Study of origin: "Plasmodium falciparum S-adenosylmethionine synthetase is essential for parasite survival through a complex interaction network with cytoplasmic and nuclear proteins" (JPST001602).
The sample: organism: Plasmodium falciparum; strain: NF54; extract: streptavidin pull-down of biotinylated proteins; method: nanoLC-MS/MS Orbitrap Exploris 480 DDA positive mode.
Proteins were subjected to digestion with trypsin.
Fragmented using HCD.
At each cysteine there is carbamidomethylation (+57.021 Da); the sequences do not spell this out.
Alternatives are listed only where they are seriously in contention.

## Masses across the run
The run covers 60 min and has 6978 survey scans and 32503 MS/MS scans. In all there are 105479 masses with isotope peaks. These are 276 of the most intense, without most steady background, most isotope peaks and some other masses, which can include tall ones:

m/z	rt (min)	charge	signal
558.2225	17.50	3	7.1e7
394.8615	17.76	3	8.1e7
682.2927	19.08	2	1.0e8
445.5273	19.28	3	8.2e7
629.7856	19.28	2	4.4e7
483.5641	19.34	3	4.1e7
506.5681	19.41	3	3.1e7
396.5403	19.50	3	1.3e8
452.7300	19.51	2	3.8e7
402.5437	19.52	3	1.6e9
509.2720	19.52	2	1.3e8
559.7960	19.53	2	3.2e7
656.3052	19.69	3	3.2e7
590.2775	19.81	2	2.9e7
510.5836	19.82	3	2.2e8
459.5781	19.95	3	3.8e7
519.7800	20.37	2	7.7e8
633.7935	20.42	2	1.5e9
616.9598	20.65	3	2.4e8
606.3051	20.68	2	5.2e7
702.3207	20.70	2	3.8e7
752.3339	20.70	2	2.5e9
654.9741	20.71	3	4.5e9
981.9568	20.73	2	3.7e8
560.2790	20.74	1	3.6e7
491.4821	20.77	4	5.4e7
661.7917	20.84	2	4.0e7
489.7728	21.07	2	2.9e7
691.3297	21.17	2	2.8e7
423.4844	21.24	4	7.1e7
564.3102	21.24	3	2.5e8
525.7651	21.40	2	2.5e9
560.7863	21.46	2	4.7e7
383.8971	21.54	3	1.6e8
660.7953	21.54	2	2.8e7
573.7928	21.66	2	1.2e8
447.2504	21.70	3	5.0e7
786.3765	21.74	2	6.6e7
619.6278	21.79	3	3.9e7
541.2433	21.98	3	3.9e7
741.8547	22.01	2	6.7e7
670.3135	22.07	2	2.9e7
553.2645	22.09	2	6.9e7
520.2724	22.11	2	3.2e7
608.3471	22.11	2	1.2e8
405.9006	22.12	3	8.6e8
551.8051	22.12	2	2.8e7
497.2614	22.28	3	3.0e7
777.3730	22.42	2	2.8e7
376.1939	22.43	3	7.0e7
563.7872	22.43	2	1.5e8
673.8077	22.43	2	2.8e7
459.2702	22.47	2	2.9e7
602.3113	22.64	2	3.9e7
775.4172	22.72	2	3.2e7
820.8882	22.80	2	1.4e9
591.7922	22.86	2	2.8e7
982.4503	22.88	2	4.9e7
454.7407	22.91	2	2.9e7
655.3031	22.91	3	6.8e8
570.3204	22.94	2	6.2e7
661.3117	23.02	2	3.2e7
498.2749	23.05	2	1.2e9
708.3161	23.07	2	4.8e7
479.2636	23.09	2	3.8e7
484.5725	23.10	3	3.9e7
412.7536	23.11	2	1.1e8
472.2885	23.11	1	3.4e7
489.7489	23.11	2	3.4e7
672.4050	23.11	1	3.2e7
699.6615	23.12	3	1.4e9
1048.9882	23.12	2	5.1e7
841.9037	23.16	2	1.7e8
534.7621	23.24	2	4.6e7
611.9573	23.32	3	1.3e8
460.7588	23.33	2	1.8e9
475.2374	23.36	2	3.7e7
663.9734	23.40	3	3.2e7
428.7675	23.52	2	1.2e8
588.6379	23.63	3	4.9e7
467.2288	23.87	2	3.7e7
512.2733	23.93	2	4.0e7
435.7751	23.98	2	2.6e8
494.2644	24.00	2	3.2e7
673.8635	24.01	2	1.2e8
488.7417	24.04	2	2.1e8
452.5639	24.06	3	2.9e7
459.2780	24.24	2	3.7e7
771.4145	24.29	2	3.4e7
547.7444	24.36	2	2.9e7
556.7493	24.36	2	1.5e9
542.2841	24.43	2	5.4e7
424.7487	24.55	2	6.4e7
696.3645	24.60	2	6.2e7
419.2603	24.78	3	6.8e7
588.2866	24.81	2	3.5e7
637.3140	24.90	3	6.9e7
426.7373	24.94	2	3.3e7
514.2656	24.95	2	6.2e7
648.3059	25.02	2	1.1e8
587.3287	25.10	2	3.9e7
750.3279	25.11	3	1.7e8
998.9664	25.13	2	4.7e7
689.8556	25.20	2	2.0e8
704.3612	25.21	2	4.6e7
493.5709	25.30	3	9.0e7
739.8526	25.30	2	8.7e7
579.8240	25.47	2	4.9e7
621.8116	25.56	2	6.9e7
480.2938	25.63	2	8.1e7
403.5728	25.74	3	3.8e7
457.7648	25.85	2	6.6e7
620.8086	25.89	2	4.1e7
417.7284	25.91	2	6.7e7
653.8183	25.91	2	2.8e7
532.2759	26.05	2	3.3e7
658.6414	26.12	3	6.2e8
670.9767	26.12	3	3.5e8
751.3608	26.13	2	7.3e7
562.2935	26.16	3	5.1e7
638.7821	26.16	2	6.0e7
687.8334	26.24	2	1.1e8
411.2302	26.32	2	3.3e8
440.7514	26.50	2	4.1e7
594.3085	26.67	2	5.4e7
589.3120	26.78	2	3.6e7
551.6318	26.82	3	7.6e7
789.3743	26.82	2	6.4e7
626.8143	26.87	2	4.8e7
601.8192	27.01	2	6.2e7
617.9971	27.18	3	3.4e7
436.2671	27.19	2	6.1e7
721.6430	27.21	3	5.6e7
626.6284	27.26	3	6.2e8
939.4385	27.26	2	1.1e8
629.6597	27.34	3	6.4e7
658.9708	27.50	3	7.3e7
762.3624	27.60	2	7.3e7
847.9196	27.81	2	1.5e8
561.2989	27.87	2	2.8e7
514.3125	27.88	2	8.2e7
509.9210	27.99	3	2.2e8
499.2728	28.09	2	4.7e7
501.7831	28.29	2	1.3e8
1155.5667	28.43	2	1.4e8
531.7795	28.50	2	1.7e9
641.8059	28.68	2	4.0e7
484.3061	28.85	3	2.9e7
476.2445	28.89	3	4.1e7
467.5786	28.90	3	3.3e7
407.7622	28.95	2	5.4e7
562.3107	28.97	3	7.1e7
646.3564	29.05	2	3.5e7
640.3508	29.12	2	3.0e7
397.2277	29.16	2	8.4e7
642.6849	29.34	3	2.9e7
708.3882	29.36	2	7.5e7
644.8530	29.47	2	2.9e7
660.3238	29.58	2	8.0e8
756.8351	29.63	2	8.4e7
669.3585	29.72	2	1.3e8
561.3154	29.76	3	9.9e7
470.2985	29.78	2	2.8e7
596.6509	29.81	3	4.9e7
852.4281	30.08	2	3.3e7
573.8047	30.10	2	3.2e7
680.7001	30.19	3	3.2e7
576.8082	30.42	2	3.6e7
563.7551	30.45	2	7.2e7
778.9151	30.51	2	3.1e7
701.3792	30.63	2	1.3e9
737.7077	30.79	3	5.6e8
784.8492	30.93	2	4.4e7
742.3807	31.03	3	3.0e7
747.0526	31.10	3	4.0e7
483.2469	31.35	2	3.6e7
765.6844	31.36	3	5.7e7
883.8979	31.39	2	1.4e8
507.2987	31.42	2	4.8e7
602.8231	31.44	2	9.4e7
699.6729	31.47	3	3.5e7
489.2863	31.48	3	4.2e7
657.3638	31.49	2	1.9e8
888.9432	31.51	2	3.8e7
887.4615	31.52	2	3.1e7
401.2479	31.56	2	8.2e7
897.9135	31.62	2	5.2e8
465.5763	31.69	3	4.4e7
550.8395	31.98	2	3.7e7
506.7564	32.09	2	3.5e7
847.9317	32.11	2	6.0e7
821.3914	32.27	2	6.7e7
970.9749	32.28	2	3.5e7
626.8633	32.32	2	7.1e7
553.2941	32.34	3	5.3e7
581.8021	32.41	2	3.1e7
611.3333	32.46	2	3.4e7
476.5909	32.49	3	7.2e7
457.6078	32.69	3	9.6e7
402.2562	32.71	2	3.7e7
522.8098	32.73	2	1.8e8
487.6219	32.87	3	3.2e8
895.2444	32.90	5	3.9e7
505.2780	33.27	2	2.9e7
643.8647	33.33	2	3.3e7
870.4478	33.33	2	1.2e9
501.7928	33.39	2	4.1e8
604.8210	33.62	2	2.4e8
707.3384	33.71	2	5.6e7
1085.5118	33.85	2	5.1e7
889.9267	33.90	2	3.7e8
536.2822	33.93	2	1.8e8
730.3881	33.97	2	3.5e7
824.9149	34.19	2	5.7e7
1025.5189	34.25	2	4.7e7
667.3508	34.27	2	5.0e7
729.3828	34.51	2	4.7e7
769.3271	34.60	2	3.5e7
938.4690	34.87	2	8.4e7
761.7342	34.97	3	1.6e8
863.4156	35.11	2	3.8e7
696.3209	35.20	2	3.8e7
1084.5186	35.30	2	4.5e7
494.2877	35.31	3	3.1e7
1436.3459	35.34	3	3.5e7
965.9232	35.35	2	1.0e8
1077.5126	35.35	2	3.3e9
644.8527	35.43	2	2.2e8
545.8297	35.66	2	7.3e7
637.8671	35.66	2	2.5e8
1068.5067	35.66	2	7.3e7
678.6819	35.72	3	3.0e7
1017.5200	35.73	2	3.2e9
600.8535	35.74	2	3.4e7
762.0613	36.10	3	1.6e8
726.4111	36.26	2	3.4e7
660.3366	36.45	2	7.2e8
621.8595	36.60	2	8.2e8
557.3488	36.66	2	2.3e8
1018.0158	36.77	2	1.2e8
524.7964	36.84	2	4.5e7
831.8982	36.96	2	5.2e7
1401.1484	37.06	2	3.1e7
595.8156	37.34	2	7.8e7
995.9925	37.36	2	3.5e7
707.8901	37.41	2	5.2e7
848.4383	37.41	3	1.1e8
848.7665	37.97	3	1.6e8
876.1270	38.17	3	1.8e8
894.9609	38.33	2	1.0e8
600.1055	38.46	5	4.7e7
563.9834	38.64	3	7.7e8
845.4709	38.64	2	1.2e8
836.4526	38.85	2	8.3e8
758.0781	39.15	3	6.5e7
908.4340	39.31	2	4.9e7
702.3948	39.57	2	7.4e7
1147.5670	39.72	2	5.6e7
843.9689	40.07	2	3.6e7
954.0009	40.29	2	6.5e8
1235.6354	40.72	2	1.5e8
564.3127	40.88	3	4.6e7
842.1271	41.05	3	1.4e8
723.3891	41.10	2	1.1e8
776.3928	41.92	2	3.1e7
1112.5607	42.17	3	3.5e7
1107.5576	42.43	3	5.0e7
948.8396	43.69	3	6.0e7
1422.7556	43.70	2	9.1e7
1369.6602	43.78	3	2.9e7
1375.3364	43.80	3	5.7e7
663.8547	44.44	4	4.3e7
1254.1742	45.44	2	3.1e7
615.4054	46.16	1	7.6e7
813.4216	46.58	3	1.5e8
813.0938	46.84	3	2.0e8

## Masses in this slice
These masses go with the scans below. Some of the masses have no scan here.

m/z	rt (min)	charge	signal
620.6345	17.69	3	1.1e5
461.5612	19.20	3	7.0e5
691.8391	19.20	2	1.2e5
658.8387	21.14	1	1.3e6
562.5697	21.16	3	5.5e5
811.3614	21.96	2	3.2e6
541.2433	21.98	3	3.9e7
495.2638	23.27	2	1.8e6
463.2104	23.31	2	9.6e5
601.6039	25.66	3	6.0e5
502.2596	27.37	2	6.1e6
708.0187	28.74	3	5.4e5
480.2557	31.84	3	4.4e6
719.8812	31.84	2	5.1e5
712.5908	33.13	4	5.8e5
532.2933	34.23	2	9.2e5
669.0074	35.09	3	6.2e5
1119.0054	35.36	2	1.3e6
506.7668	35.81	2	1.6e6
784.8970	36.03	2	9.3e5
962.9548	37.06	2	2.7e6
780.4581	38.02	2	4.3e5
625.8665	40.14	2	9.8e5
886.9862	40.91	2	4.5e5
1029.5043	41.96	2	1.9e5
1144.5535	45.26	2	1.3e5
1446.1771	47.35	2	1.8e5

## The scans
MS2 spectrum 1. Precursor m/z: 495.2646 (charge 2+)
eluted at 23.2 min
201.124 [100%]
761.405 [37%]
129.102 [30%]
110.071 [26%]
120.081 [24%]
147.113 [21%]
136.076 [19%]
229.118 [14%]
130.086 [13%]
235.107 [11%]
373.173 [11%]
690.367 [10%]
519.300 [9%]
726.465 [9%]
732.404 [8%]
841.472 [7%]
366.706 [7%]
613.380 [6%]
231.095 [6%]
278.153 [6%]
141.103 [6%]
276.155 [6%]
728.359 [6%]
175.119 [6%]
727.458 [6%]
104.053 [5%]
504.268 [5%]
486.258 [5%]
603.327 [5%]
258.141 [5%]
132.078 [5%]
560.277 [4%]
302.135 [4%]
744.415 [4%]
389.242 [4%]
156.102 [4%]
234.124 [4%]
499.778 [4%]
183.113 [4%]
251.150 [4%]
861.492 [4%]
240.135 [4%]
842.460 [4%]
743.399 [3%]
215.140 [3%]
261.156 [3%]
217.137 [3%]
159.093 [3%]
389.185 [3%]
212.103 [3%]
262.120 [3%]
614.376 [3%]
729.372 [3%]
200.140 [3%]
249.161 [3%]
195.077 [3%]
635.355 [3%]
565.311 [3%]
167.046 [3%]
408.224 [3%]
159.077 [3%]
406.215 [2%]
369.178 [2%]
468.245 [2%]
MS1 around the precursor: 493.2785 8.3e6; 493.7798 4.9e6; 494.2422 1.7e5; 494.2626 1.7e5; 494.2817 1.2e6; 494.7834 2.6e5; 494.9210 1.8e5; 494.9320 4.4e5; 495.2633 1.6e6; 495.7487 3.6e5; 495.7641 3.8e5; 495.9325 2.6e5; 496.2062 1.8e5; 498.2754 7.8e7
Candidate sequences: {"DIASVDIEK": 0.99}
Fragment annotation: 129.102 is y1-H2O; 130.086 is y1-NH3; 147.113 is y1; 159.077 is AS internal; 201.124 is a2; 229.118 is b2; 258.141 is y2-H2O; 276.155 is y2; 302.135 is SVD internal; 369.178 is b4-H2O; 373.173 is ASVD internal; 389.242 is y3; 468.245 is b5-H2O; 486.258 is b5; 504.268 is y4; 603.327 is y5; 690.367 is y6; 743.399 is y7-H2O; 761.405 is y7

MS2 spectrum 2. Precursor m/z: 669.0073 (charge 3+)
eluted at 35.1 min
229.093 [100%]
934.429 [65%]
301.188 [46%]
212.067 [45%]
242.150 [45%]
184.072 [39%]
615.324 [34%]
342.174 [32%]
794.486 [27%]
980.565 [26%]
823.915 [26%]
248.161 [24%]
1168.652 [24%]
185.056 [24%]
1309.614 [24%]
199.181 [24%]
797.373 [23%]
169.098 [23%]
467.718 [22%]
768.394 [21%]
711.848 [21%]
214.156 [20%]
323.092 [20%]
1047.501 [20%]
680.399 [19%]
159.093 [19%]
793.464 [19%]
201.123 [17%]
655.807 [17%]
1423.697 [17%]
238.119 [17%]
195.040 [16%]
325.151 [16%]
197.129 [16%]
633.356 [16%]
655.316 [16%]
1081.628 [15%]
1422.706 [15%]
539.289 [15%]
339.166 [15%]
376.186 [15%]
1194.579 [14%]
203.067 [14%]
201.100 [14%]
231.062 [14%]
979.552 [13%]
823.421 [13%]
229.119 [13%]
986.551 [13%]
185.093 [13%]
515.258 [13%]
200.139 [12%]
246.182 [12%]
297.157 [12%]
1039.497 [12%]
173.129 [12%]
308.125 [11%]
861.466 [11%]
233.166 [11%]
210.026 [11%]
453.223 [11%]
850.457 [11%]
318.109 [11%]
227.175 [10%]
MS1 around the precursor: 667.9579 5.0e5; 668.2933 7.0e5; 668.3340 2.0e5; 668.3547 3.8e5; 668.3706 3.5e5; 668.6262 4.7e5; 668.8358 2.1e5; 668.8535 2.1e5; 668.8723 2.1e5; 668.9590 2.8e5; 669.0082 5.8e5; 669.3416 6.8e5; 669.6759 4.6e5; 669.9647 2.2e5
Candidate sequences: {"NNIQIIDFIHEEYQTK": 0.99}
Fragment annotation: 199.181 is II-CO internal; 201.100 is a2; 201.123 is ID-CO internal; 212.067 is b2-NH3; 214.156 is IQ-CO internal; 227.175 is II internal; 229.093 is b2; 229.119 is ID internal; 242.150 is IQ internal; 248.161 is y2; 325.151 is b3-NH3; 342.174 is b3; 376.186 is IDF internal; 467.718 is y7++; 515.258 is y8-H2O++; 539.289 is y4; 655.316 is y10++; 711.848 is y11++; 768.394 is y12++; 797.373 is y6; 823.421 is y13-H2O++; 823.915 is y13-NH3++; 934.429 is y7; 1047.501 is y8; 1194.579 is y9; 1309.614 is y10; 1422.706 is y11

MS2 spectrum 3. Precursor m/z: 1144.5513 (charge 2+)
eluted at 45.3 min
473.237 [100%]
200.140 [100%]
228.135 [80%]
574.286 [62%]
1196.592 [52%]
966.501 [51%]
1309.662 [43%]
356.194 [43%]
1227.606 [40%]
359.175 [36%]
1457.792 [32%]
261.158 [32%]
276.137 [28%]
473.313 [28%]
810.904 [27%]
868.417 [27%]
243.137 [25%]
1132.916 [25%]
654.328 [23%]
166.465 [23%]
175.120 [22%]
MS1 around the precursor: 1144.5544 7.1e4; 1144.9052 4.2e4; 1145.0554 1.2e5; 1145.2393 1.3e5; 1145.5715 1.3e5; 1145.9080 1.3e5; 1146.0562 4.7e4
Candidate sequences: {"NIMTNEEFITNLFFTPDNK": 0.90}
Fragment annotation: 200.140 is a2; 228.135 is b2; 261.158 is y2; 359.175 is b3; 473.237 is y4; 574.286 is y5; 868.417 is y7; 1196.592 is y10; 1309.662 is y11

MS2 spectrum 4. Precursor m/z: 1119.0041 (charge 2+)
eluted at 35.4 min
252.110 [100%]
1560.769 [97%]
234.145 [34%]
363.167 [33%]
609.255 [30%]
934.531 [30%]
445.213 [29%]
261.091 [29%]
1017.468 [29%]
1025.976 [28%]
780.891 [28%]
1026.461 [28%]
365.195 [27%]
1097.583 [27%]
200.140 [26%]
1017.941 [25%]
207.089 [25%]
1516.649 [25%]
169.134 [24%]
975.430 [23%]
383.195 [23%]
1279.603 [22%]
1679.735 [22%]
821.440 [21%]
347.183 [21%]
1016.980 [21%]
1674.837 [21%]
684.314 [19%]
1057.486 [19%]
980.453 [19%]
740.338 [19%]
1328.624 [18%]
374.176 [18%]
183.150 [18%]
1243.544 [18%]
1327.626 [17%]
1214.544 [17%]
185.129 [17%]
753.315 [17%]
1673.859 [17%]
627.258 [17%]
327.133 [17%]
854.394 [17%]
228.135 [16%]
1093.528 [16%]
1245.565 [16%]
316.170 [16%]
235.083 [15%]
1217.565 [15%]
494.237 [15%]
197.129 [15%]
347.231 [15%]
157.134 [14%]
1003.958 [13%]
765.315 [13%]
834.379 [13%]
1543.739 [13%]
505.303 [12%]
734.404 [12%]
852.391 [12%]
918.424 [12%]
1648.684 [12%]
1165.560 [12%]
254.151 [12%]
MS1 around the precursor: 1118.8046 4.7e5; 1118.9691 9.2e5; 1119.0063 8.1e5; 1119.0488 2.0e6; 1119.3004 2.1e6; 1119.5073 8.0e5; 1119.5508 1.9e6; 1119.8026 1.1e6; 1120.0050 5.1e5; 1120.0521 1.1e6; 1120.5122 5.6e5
Candidate sequences: {"ALMEIYGTDADFDNELEYK": 0.90}
Fragment annotation: 157.134 is a2; 185.129 is b2; 316.170 is b3; 445.213 is b4; 1017.941 is y17-H2O++; 1057.486 is y8; 1243.544 is y10; 1516.649 is y13

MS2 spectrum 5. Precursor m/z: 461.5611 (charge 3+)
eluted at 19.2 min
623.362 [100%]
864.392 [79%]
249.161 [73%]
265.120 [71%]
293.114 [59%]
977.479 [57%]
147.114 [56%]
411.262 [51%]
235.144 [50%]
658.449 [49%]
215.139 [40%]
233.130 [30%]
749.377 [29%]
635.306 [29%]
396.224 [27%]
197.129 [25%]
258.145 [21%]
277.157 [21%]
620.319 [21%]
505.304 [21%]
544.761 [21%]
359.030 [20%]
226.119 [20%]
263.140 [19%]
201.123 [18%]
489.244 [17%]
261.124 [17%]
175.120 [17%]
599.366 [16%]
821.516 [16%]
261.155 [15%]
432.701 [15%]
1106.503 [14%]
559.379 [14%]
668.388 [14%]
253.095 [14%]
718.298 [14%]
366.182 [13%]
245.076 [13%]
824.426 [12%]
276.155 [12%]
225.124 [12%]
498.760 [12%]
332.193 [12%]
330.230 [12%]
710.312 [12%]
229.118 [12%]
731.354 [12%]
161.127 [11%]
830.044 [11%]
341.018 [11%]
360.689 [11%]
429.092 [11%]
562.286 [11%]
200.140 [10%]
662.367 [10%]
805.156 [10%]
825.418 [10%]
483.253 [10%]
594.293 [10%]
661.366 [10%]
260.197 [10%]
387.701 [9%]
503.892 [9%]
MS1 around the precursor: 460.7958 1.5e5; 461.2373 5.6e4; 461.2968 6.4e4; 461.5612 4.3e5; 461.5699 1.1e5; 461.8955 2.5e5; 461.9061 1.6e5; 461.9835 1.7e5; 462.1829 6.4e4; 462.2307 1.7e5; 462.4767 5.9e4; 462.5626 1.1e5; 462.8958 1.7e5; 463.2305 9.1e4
Candidate sequences: {"IYELDEDTKEK": 0.99}
Fragment annotation: 147.114 is y1; 249.161 is a2; 258.145 is y2-H2O; 276.155 is y2; 277.157 is b2; 366.182 is y6-H2O++; 432.701 is y7++; 489.244 is y8++; 505.304 is y4; 544.761 is y9-H2O++; 620.319 is y5; 635.306 is y10++; 731.354 is y6-H2O; 749.377 is y6; 864.392 is y7; 977.479 is y8; 1106.503 is y9

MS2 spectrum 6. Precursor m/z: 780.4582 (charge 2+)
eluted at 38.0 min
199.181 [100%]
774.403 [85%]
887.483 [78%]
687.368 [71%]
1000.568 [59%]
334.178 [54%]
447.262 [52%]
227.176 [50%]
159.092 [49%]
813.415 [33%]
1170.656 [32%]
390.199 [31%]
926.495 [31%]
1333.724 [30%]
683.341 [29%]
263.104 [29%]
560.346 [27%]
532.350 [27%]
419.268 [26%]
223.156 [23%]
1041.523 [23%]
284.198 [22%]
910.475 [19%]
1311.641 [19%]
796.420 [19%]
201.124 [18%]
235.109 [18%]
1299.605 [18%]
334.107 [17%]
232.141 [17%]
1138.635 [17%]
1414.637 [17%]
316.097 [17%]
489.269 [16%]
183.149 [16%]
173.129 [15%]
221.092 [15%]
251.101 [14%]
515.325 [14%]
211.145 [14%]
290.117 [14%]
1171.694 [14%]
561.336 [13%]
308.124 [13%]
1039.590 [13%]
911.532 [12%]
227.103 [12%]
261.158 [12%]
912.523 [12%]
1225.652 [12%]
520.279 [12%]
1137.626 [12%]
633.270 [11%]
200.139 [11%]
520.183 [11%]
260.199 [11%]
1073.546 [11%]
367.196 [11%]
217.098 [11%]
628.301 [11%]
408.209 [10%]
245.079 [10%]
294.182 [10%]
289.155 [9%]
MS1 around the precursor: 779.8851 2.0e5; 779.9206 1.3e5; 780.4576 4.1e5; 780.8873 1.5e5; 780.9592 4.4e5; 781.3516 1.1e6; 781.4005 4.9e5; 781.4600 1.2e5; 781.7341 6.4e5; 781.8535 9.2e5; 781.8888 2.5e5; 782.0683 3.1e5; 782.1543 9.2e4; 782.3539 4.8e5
Candidate sequences: {"LIYGLLISPTVNEK": 0.98}
Fragment annotation: 173.129 is IS-CO internal; 199.181 is a2; 201.124 is IS internal; 221.092 is YG internal; 227.176 is b2; 284.198 is GLL internal; 334.178 is IYG internal; 390.199 is y3; 419.268 is a4; 447.262 is b4; 489.269 is y4; 532.350 is a5; 560.346 is b5; 687.368 is y6; 774.403 is y7; 887.483 is y8; 1000.568 is y9
Probably co-isolated: FDEEMNIYEMLK (2+), giving 260.199 is y2; 263.104 is b2; 520.279 is y4; 683.341 is y5; 910.475 is y7; 1299.605 is y10

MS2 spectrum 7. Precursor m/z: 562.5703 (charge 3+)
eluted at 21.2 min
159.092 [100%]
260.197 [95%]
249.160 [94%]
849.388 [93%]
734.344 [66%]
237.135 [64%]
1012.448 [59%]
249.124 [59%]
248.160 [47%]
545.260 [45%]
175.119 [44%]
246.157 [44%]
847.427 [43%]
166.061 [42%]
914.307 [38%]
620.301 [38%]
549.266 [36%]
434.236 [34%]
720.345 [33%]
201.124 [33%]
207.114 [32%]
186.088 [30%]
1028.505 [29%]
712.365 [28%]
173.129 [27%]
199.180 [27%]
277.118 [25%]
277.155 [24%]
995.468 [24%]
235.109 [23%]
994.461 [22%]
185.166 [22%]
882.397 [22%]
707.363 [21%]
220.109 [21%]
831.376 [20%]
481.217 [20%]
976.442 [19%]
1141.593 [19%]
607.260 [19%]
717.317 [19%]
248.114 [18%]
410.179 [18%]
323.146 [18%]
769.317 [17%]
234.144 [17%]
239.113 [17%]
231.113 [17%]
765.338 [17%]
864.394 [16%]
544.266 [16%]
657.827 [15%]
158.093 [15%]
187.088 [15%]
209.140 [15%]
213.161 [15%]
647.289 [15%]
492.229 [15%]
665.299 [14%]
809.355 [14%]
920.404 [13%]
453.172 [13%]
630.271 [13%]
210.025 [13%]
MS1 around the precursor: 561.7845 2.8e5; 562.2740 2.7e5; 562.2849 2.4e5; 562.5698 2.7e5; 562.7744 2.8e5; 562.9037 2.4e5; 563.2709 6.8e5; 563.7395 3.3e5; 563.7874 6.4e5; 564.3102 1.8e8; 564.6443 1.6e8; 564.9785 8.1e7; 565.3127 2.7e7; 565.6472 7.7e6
Candidate sequences: {"YASSDSYFHACYSK": 0.60}
Fragment annotation: 207.114 is a2; 234.144 is y2; 235.109 is b2; 630.271 is y10-H2O++; 765.338 is y6

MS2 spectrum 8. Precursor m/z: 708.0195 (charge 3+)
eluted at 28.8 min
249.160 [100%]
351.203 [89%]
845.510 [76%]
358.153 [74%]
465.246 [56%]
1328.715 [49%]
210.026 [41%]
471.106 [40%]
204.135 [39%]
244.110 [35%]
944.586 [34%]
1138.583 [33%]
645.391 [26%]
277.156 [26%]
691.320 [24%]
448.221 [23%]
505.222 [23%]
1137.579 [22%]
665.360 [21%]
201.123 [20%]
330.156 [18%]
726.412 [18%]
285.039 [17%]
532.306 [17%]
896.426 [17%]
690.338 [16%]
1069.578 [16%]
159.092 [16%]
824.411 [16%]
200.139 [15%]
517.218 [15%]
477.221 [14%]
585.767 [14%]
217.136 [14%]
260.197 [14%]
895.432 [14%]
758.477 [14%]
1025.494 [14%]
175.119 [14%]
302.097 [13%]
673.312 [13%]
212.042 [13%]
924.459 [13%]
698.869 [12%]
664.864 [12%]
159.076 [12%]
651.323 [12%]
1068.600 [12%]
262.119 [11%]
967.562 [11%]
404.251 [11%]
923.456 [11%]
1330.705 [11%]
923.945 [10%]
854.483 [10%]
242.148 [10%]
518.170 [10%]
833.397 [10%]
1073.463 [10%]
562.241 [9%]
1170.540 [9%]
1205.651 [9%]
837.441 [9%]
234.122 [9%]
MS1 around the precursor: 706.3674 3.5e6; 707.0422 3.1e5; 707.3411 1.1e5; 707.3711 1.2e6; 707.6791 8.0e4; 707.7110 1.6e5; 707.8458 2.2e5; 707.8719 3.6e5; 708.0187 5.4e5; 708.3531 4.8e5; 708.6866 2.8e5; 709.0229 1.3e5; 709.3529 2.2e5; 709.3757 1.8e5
Candidate sequences: {"IYN(+0.98)GEDTPYTLQSHELLK": 0.90}
Fragment annotation: 249.160 is a2; 260.197 is y2; 277.156 is b2; 664.864 is y11++; 726.412 is y6; 837.441 is y7-NH3; 854.483 is y7; 923.456 is y16++; 967.562 is y8; 1068.600 is y9; 1328.715 is y11

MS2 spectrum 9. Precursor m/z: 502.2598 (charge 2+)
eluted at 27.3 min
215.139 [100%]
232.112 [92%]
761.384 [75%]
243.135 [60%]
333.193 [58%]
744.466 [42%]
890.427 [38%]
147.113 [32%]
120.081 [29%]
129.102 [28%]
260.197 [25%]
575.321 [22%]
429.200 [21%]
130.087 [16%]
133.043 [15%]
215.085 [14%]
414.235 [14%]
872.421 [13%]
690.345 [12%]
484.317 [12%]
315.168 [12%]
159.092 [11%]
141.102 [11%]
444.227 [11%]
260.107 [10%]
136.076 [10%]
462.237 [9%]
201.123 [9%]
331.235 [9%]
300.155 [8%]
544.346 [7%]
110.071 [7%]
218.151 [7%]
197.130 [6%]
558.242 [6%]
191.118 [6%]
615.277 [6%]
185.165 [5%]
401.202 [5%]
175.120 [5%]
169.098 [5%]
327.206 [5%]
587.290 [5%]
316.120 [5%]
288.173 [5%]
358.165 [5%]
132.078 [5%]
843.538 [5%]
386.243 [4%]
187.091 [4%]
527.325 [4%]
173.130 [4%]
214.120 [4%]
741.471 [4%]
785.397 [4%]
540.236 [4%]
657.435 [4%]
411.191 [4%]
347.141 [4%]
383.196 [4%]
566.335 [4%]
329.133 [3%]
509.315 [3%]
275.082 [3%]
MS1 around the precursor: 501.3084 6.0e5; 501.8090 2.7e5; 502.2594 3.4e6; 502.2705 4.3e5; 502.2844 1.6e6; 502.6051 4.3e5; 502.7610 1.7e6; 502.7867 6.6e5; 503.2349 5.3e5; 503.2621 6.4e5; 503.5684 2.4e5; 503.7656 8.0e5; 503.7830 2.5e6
Candidate sequences: {"LEADLEWK": 0.99}
Fragment annotation: 129.102 is y1-H2O; 130.087 is y1-NH3; 147.113 is y1; 159.092 is imm. W; 215.139 is a2; 243.135 is b2; 300.155 is ADL internal; 333.193 is y2; 401.202 is a4; 411.191 is b4-H2O; 429.200 is b4; 444.227 is y3-H2O; 462.237 is y3; 575.321 is y4; 690.345 is y5; 761.384 is y6; 872.421 is y7-H2O; 890.427 is y7
Probably co-isolated: CVSINVLAK (2+), giving 218.151 is y2; 260.107 is b2; 331.235 is y3; 347.141 is b3; 544.346 is y5; 657.435 is y6; 744.466 is y7

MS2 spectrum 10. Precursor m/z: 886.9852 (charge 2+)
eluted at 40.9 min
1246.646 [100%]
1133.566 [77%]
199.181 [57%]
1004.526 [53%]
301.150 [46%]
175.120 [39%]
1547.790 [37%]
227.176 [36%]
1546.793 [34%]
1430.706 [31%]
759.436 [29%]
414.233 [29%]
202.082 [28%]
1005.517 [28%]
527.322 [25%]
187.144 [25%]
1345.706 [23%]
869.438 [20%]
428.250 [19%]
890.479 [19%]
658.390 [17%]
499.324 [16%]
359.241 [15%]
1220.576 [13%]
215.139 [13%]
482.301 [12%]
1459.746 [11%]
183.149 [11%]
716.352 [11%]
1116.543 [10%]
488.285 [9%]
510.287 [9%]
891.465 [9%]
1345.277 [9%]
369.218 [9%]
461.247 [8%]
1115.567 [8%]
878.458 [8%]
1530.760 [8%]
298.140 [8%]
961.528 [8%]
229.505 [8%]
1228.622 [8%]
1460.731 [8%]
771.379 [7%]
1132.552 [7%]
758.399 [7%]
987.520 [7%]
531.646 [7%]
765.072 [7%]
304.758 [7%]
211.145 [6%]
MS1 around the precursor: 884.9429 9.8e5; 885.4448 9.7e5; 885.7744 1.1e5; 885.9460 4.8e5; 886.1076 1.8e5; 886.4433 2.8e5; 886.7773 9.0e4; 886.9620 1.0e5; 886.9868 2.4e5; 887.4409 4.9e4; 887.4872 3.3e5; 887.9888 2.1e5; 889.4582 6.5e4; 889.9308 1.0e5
Candidate sequences: {"IISNVLENMTGLEALR": 0.99}
Fragment annotation: 175.120 is y1; 199.181 is a2; 202.082 is SN internal; 227.176 is b2; 301.150 is SNV internal; 359.241 is y3; 414.233 is ISNV internal; 428.250 is b4; 488.285 is y4; 499.324 is a5; 510.287 is b5-NH3; 527.322 is b5; 658.390 is y6; 759.436 is y7; 890.479 is y8; 1004.526 is y9; 1115.567 is b10; 1116.543 is y10-NH3; 1133.566 is y10; 1246.646 is y11; 1345.706 is y12; 1459.746 is y13; 1546.793 is y14; 1547.790 is y14 M+1

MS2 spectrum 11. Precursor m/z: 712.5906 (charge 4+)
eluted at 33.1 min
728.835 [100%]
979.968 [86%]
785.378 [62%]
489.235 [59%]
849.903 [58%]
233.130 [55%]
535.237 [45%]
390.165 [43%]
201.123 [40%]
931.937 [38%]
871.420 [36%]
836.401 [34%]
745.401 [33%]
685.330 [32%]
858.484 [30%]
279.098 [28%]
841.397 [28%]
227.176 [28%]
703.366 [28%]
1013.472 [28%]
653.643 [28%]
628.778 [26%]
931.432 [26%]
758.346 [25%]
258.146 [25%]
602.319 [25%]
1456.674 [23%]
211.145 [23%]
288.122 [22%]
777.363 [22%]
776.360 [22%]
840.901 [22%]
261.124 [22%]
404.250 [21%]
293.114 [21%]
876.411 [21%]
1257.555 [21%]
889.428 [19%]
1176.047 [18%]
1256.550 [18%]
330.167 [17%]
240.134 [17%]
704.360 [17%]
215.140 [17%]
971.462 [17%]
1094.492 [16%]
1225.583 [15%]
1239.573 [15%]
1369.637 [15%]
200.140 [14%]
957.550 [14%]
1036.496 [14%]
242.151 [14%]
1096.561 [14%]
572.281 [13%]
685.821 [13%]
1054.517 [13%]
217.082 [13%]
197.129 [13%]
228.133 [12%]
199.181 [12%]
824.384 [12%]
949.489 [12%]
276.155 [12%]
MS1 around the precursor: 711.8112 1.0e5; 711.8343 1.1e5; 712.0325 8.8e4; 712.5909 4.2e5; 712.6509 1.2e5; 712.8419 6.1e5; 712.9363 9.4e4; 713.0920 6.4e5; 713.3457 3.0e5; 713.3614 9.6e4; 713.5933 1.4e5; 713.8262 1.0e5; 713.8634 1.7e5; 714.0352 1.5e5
Candidate sequences: {"ADTPIYDLPYEISINEHNENDKEK": 0.99}
Fragment annotation: 200.140 is IN-CO internal; 211.145 is PI internal; 217.082 is DT internal; 228.133 is IN internal; 233.130 is PY-CO internal; 258.146 is y2-H2O; 261.124 is PY internal; 276.155 is y2; 279.098 is YD internal; 288.122 is b3; 293.114 is YE internal; 390.165 is PYE internal; 404.250 is y3; 489.235 is PIYD internal; 602.319 is PIYDL internal; 628.778 is y10++; 653.643 is y16+++; 685.330 is y11++; 703.366 is PYEISI internal; 728.835 is y12++; 758.346 is b7-H2O; 776.360 is b7; 785.378 is y13++; 840.901 is y14-H2O++; 841.397 is y14-NH3++; 849.903 is y14++; 871.420 is b8-H2O; 876.411 is y7; 889.428 is b8; 931.432 is y15++; 931.937 is y15++ M+1; 971.462 is y16-NH3++; 979.968 is y16++; 1013.472 is y8; 1036.496 is y17++; 1256.550 is y10; 1257.555 is y10 M+1; 1369.637 is y11; 1456.674 is y12
Probably co-isolated: TVEFITTVPCMK (2+), giving 201.123 is b2; 330.167 is b3; 535.237 is y4; 836.401 is y7; 949.489 is y8; 1096.561 is y9

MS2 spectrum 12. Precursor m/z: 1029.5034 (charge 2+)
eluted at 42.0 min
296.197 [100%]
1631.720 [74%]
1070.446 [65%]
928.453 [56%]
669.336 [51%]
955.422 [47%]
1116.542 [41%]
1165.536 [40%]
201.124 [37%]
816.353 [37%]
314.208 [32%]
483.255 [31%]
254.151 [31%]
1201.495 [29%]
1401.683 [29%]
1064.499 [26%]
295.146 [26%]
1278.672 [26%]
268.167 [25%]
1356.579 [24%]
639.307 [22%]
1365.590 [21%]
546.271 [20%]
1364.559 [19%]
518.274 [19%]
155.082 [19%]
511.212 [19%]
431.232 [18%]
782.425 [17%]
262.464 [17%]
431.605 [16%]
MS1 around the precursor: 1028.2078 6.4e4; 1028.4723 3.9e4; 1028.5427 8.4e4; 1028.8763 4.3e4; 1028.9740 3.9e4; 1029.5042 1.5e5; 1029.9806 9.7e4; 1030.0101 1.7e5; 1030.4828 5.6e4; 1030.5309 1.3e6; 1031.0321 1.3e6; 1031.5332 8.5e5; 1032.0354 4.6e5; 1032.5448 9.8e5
Candidate sequences: {"ISLLPGIYMN(+0.98)GCVTFDEK": 0.90}
Fragment annotation: 155.082 is PG internal; 201.124 is b2; 268.167 is LPG internal; 296.197 is b3-H2O; 314.208 is b3; 431.232 is PGIY internal; 639.307 is y5; 816.353 is y14++; 955.422 is y8; 1070.446 is y9; 1201.495 is y10; 1364.559 is y11; 1401.683 is b13-H2O; 1631.720 is y14

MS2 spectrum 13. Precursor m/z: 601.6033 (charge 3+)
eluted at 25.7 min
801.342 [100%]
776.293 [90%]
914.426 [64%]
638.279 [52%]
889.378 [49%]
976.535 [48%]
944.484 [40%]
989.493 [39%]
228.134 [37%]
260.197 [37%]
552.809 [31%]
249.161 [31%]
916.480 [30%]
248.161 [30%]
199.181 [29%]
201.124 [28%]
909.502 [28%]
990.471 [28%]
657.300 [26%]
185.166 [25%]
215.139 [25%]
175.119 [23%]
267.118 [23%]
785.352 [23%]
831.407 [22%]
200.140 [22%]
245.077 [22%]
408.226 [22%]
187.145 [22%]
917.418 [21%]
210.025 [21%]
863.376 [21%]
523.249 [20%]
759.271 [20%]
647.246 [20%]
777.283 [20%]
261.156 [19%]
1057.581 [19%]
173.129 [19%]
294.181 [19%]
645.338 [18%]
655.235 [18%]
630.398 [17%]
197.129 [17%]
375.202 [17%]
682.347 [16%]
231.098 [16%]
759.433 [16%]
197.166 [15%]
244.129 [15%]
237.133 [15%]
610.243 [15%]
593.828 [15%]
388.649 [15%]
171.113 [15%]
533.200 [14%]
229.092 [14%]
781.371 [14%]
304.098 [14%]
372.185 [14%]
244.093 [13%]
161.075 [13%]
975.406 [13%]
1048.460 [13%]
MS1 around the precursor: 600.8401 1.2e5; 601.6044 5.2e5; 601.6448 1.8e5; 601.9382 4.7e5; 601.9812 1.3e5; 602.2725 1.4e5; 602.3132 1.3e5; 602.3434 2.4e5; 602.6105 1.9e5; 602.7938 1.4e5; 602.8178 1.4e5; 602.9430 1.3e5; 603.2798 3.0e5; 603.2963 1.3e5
Candidate sequences: {"KDECNELLYDDNFK": 0.99}
Fragment annotation: 244.129 is b2; 294.181 is y2; 388.649 is b6++; 408.226 is y3; 523.249 is y4; 533.200 is b4; 638.279 is y5; 647.246 is b5; 759.271 is b6-NH3; 776.293 is b6; 801.342 is y6; 889.378 is b7; 914.426 is y7

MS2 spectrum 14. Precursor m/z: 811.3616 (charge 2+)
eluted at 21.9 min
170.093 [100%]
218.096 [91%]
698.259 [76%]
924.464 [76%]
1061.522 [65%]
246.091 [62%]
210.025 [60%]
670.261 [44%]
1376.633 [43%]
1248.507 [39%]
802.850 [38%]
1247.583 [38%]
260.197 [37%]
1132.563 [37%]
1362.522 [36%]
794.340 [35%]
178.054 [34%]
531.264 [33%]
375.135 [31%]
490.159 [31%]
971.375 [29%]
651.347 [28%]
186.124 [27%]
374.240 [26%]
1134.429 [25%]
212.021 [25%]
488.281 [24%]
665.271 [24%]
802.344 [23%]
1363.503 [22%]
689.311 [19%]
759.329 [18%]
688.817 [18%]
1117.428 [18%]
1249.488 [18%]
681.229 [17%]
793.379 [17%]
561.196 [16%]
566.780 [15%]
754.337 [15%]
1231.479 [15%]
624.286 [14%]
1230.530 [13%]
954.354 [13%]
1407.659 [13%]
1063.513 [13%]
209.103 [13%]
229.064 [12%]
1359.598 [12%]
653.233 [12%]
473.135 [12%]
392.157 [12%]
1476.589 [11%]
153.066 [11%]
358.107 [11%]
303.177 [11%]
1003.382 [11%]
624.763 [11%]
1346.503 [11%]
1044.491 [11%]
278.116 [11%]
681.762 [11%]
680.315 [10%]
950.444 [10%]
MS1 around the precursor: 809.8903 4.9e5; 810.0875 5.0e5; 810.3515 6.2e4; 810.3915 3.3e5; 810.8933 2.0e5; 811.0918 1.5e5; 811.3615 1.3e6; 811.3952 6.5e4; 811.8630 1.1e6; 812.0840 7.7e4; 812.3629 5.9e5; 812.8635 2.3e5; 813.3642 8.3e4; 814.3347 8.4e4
Candidate sequences: {"NMEDAHICYNNLK": 0.99}
Fragment annotation: 209.103 is AH internal; 218.096 is a2; 229.064 is b2-NH3; 246.091 is b2; 260.197 is y2; 278.116 is YN internal; 358.107 is b3-NH3; 374.240 is y3; 375.135 is b3; 392.157 is YNN internal; 473.135 is b4-NH3; 488.281 is y4; 490.159 is b4; 531.264 is y8++; 561.196 is b5; 566.780 is y9++; 651.347 is y5; 670.261 is a6; 681.229 is b6-NH3; 681.762 is b11++; 688.817 is y11++; 698.259 is b6; 754.337 is y12++; 794.340 is y6-NH3; 802.344 is prec-H2O++; 802.850 is prec-NH3++; 924.464 is y7; 954.354 is b8-NH3; 971.375 is b8; 1044.491 is y8-NH3; 1061.522 is y8; 1132.563 is y9; 1134.429 is b9; 1247.583 is y10; 1359.598 is y11-NH3; 1362.522 is b11; 1376.633 is y11

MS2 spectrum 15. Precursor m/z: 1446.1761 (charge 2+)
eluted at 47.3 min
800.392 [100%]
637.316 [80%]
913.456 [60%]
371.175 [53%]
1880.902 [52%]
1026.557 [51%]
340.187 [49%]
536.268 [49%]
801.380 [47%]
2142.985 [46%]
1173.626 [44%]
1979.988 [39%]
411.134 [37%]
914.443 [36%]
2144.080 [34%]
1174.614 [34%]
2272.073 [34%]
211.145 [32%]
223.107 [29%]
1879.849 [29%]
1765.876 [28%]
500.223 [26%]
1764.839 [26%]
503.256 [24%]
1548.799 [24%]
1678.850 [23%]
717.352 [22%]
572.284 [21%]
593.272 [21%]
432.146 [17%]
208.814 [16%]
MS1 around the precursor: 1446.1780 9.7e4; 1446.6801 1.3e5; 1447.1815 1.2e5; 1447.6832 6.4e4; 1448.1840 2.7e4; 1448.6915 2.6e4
Candidate sequences: {"SYCPIEYVDSEDFLFLLYTSGSTGK": 0.90}
Fragment annotation: 211.145 is PI internal; 223.107 is a2; 340.187 is PIE internal; 371.175 is CPI internal; 411.134 is b3; 536.268 is y6; 637.316 is y7; 717.352 is PIEYVD internal; 800.392 is y8; 913.456 is y9; 1026.557 is y10; 1173.626 is y11; 1548.799 is y14; 1764.839 is y16

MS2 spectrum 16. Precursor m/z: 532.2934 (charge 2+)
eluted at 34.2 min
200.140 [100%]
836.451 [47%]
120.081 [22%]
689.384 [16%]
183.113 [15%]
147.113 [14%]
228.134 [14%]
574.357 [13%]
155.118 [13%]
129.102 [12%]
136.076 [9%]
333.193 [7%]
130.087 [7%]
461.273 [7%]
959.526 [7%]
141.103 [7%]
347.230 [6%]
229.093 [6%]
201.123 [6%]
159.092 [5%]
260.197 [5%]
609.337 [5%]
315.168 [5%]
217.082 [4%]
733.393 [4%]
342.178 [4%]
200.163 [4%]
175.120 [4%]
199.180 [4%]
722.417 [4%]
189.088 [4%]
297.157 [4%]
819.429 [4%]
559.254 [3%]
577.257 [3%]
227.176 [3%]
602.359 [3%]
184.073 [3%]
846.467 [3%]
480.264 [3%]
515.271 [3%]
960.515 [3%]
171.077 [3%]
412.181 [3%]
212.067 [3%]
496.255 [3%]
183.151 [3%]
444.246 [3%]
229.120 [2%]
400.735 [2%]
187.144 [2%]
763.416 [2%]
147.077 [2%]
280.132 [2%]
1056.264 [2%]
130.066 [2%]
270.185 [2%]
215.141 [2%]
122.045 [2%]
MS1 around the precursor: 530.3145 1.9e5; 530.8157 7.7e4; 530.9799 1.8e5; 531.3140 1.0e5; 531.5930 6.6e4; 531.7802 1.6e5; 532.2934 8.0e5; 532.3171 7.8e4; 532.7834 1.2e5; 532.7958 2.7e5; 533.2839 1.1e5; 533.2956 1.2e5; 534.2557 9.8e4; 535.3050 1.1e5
Candidate sequences: {"NIFDLNSLK": 0.99}
Fragment annotation: 120.081 is imm. F; 129.102 is y1-H2O; 130.087 is y1-NH3; 147.113 is y1; 183.113 is SL-H2O internal; 200.140 is a2; 201.123 is SL internal; 228.134 is b2; 229.120 is DL internal; 260.197 is y2; 297.157 is LNS-H2O internal; 315.168 is LNS internal; 347.230 is y3; 444.246 is y4-NH3; 461.273 is y4; 574.357 is y5; 689.384 is y6; 819.429 is y7-NH3; 836.451 is y7

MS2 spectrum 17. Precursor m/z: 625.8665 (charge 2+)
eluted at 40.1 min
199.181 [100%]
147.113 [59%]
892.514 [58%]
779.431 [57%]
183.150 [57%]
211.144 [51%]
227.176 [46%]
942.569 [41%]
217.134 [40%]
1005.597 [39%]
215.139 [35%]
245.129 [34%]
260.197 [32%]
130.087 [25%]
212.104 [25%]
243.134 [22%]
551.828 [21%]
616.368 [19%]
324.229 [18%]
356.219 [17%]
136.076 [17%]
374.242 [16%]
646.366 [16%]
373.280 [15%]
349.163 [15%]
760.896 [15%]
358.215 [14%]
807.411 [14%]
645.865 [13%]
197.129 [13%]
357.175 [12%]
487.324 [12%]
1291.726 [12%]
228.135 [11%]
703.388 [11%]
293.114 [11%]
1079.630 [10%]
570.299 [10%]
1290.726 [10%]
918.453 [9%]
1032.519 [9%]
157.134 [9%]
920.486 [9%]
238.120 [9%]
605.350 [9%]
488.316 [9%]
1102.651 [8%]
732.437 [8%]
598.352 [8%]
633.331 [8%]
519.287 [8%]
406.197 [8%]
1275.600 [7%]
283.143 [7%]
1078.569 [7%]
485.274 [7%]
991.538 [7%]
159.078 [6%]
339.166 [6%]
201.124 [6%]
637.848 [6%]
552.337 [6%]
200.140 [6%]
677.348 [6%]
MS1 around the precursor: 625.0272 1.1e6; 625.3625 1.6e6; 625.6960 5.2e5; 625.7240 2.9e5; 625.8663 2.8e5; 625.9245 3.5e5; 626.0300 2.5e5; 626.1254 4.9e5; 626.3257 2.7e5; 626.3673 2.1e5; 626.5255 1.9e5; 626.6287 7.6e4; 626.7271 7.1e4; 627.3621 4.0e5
Candidate sequences: {"FPLLYEINLK picked at isotope +1": 0.99}
Fragment annotation: 130.087 is y1-NH3; 136.076 is imm. Y; 147.113 is y1; 217.134 is a2; 245.129 is b2; 260.197 is y2; 324.229 is PLL internal; 339.166 is EIN-H2O internal; 357.175 is EIN internal; 358.215 is b3; 374.242 is y3; 406.197 is LYE internal; 487.324 is y4; 551.828 is y9++; 598.352 is y5-H2O; 616.368 is y5; 779.431 is y6; 892.514 is y7; 1005.597 is y8; 1102.651 is y9

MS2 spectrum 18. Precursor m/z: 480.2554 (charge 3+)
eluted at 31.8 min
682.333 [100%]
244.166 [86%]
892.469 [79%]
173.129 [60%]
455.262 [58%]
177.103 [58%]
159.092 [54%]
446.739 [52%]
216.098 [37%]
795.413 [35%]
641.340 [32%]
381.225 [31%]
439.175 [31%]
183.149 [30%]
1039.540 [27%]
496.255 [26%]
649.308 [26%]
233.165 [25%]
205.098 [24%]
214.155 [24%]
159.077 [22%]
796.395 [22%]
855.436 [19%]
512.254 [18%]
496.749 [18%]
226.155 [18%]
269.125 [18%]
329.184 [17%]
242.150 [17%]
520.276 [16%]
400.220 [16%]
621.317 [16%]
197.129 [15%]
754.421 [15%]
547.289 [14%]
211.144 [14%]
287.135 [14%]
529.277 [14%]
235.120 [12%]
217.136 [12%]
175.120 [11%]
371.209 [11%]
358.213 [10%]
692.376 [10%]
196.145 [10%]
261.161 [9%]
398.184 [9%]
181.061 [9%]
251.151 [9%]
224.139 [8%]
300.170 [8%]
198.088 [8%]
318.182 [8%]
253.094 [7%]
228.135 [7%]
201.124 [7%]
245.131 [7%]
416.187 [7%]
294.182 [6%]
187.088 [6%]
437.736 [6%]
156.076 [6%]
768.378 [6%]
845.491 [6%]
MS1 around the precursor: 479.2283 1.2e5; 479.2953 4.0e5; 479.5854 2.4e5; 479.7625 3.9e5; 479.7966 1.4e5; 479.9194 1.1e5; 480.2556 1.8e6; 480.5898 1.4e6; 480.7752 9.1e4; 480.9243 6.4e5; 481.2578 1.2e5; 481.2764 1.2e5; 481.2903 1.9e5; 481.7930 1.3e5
Candidate sequences: {"ASQIFPLWDHPK": 0.99}
Fragment annotation: 159.077 is b2; 159.092 is imm. W; 183.149 is PL-CO internal; 198.088 is SQ-H2O internal; 211.144 is PL internal; 214.155 is QI-CO internal; 216.098 is SQ internal; 217.136 is FP-CO internal; 226.155 is y2-H2O; 233.165 is IF-CO internal; 235.120 is HP internal; 242.150 is QI internal; 244.166 is y2; 245.131 is FP internal; 253.094 is DH internal; 261.161 is IF internal; 269.125 is b3-H2O; 287.135 is b3; 300.170 is LW internal; 329.184 is SQI internal; 358.213 is IFP internal; 381.225 is y3; 400.220 is b4; 437.736 is y7-H2O++; 439.175 is WDH internal; 446.739 is y7++; 496.255 is y4; 512.254 is PLWD internal; 520.276 is y8++; 529.277 is b5-H2O; 547.289 is b5; 649.308 is PLWDH internal; 682.333 is y5; 795.413 is y6; 892.469 is y7; 1039.540 is y8

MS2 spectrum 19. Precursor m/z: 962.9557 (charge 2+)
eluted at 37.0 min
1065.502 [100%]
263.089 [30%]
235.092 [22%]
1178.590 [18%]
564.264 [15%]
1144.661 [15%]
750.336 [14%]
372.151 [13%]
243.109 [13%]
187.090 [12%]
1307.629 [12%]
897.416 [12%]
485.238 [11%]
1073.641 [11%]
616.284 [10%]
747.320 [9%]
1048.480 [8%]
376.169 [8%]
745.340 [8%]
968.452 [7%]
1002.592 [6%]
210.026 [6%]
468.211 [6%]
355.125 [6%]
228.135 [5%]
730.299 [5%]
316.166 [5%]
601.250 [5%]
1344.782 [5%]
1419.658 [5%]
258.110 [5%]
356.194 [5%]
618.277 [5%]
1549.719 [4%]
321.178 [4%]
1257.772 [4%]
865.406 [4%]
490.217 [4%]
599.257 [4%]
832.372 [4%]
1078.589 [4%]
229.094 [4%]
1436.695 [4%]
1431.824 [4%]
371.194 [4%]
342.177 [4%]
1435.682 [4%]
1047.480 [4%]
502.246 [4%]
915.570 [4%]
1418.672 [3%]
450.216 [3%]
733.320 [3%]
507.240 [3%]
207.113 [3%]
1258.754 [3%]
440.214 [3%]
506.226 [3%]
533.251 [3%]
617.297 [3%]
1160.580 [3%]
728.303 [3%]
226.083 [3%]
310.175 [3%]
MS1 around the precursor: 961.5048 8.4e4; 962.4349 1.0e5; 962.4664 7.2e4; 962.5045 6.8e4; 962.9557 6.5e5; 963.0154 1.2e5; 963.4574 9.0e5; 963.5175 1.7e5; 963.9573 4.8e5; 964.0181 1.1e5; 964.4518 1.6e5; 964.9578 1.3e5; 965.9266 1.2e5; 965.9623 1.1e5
Candidate sequences: {"MMINQEIPAFWNESSK": 0.99}
Fragment annotation: 228.135 is IN internal; 235.092 is a2; 243.109 is NQ internal; 258.110 is QE internal; 263.089 is b2; 316.166 is PAF internal; 321.178 is y3; 356.194 is INQ internal; 371.194 is QEI internal; 372.151 is NQE internal; 376.169 is b3; 450.216 is y4; 485.238 is INQE internal; 490.217 is b4; 502.246 is PAFW internal; 533.251 is y9++; 564.264 is y5; 601.250 is b5-NH3; 618.277 is b5; 730.299 is b6-NH3; 733.320 is y6-NH3; 747.320 is b6; 750.336 is y6; 897.416 is y7; 968.452 is y8; 1047.480 is y9-H2O; 1048.480 is y9-NH3; 1065.502 is y9; 1160.580 is y10-H2O; 1178.590 is y10; 1307.629 is y11; 1418.672 is y12-NH3; 1435.682 is y12; 1436.695 is y12 M+1; 1549.719 is y13

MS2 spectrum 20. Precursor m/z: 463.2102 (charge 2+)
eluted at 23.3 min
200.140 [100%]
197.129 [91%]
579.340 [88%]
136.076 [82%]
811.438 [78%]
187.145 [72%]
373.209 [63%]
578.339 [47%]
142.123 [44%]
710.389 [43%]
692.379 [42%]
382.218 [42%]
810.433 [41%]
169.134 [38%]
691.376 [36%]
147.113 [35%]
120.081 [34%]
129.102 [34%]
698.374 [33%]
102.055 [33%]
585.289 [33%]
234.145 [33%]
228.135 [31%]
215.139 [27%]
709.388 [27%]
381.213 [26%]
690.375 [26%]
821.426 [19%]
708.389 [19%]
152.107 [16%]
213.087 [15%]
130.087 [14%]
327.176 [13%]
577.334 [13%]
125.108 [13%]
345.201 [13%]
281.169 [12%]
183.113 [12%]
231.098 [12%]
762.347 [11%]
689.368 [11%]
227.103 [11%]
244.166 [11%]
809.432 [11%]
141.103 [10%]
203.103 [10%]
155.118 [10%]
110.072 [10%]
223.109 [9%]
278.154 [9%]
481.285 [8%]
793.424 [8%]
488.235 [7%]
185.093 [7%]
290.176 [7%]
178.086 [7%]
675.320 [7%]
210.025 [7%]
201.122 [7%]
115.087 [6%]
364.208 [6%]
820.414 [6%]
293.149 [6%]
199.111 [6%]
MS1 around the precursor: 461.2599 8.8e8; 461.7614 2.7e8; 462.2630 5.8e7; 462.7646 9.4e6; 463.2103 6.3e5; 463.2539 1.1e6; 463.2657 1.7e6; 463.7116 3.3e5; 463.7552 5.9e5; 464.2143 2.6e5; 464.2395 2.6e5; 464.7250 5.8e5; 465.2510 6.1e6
Candidate sequences: {"YSSYFMK": 0.90}
Fragment annotation: 120.081 is imm. F; 129.102 is y1-H2O; 130.087 is y1-NH3; 136.076 is imm. Y; 147.113 is y1; 223.109 is a2; 278.154 is y2; 675.320 is y5; 762.347 is y6

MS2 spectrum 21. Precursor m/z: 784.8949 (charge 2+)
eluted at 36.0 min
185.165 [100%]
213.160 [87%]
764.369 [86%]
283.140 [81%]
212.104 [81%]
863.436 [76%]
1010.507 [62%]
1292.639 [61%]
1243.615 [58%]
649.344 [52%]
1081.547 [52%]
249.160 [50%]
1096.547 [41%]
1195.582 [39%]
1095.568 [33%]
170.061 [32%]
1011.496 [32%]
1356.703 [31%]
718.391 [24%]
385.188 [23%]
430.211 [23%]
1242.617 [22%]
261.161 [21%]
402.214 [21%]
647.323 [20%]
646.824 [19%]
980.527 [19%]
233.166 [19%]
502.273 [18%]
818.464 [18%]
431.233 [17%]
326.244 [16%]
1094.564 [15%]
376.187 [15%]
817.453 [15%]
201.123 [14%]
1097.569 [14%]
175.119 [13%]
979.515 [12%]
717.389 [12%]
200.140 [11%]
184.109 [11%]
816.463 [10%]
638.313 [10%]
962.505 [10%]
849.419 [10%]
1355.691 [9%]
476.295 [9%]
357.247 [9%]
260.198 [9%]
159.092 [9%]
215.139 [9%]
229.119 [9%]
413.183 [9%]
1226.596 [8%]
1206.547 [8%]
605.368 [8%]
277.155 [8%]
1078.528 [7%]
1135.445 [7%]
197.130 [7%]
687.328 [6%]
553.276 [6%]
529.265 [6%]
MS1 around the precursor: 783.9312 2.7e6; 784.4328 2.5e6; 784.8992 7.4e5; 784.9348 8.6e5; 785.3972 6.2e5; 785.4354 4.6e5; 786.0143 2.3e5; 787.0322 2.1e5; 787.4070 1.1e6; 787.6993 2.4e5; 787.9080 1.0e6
Candidate sequences: {"YIPNAFVDFAANAR": 0.90}
Fragment annotation: 175.119 is y1; 249.160 is a2; 277.155 is b2; 283.140 is PNA internal; 430.211 is PNAF internal; 431.233 is y4; 502.273 is y5; 638.313 is y12-NH3++; 646.824 is y12++; 647.323 is y12++ M+1; 649.344 is y6; 764.369 is y7; 863.436 is y8; 1010.507 is y9; 1081.547 is y10; 1195.582 is y11; 1292.639 is y12
Probably co-isolated: LVIFDYVNQNTIK (2+), giving 213.160 is b2; 260.198 is y2; 326.244 is b3; 717.389 is y6; 816.463 is y7; 979.515 is y8

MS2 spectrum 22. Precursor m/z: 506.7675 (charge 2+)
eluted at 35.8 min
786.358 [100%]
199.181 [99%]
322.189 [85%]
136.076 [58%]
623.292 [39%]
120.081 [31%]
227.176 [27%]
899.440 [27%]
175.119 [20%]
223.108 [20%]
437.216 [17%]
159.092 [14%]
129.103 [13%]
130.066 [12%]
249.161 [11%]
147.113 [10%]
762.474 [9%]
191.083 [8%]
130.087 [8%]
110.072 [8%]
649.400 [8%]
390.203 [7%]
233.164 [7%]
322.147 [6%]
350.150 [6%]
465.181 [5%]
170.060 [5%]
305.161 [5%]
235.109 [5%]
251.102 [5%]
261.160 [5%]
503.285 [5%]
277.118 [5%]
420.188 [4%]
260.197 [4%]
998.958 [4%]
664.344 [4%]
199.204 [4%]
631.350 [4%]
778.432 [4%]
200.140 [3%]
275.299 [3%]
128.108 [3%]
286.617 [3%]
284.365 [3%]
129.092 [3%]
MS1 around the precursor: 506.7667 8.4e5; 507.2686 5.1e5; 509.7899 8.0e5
Candidate sequences: {"LLYWDFR": 0.99}
Fragment annotation: 120.081 is imm. F; 136.076 is imm. Y; 159.092 is imm. W; 175.119 is y1; 199.181 is a2; 227.176 is b2; 305.161 is y2-NH3; 322.189 is y2; 350.150 is YW internal; 420.188 is y3-NH3; 437.216 is y3; 465.181 is YWD internal; 623.292 is y4; 786.358 is y5; 899.440 is y6

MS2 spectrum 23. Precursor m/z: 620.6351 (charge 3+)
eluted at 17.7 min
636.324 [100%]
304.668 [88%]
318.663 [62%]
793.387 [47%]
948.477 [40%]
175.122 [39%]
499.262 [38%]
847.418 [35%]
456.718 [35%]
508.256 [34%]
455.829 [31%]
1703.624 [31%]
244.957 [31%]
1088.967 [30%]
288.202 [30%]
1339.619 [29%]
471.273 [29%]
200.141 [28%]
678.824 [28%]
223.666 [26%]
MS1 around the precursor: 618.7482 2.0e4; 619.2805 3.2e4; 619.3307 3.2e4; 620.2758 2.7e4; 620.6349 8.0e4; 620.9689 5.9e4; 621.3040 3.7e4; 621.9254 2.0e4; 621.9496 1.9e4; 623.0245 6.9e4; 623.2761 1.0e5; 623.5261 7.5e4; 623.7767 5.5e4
Candidate sequences: {"RLDNHFETTQNVEEK": 0.90}
Fragment annotation: 318.663 is b5++; 456.718 is b7++; 499.262 is b4; 636.324 is b5; 678.824 is b11++; 847.418 is y7; 948.477 is y8; 1339.619 is b11-NH3

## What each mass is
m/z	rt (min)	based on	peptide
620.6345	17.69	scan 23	RLDNHFETTQNVEEK
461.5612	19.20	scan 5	IYELDEDTKEK
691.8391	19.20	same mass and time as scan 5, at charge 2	IYELDEDTKEK
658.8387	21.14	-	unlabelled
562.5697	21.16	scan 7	YASSDSYFHACYSK (uncertain)
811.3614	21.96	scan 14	NMEDAHICYNNLK
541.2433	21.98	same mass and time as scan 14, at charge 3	NMEDAHICYNNLK
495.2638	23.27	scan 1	DIASVDIEK
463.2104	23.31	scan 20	YSSYFMK
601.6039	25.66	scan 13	KDECNELLYDDNFK
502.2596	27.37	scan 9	LEADLEWK
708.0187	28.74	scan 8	IYN(+0.98)GEDTPYTLQSHELLK
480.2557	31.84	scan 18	ASQIFPLWDHPK
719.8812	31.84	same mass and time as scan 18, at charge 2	ASQIFPLWDHPK
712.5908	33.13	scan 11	ADTPIYDLPYEISINEHNENDKEK
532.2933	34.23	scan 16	NIFDLNSLK
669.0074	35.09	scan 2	NNIQIIDFIHEEYQTK
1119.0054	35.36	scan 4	ALMEIYGTDADFDNELEYK
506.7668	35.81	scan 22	LLYWDFR
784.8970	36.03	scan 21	YIPNAFVDFAANAR
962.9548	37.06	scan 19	MMINQEIPAFWNESSK
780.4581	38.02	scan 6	LIYGLLISPTVNEK
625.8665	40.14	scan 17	FPLLYEINLK picked at isotope +1
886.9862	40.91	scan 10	IISNVLENMTGLEALR
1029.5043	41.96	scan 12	ISLLPGIYMN(+0.98)GCVTFDEK
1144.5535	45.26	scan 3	NIMTNEEFITNLFFTPDNK
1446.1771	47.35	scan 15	SYCPIEYVDSEDFLFLLYTSGSTGK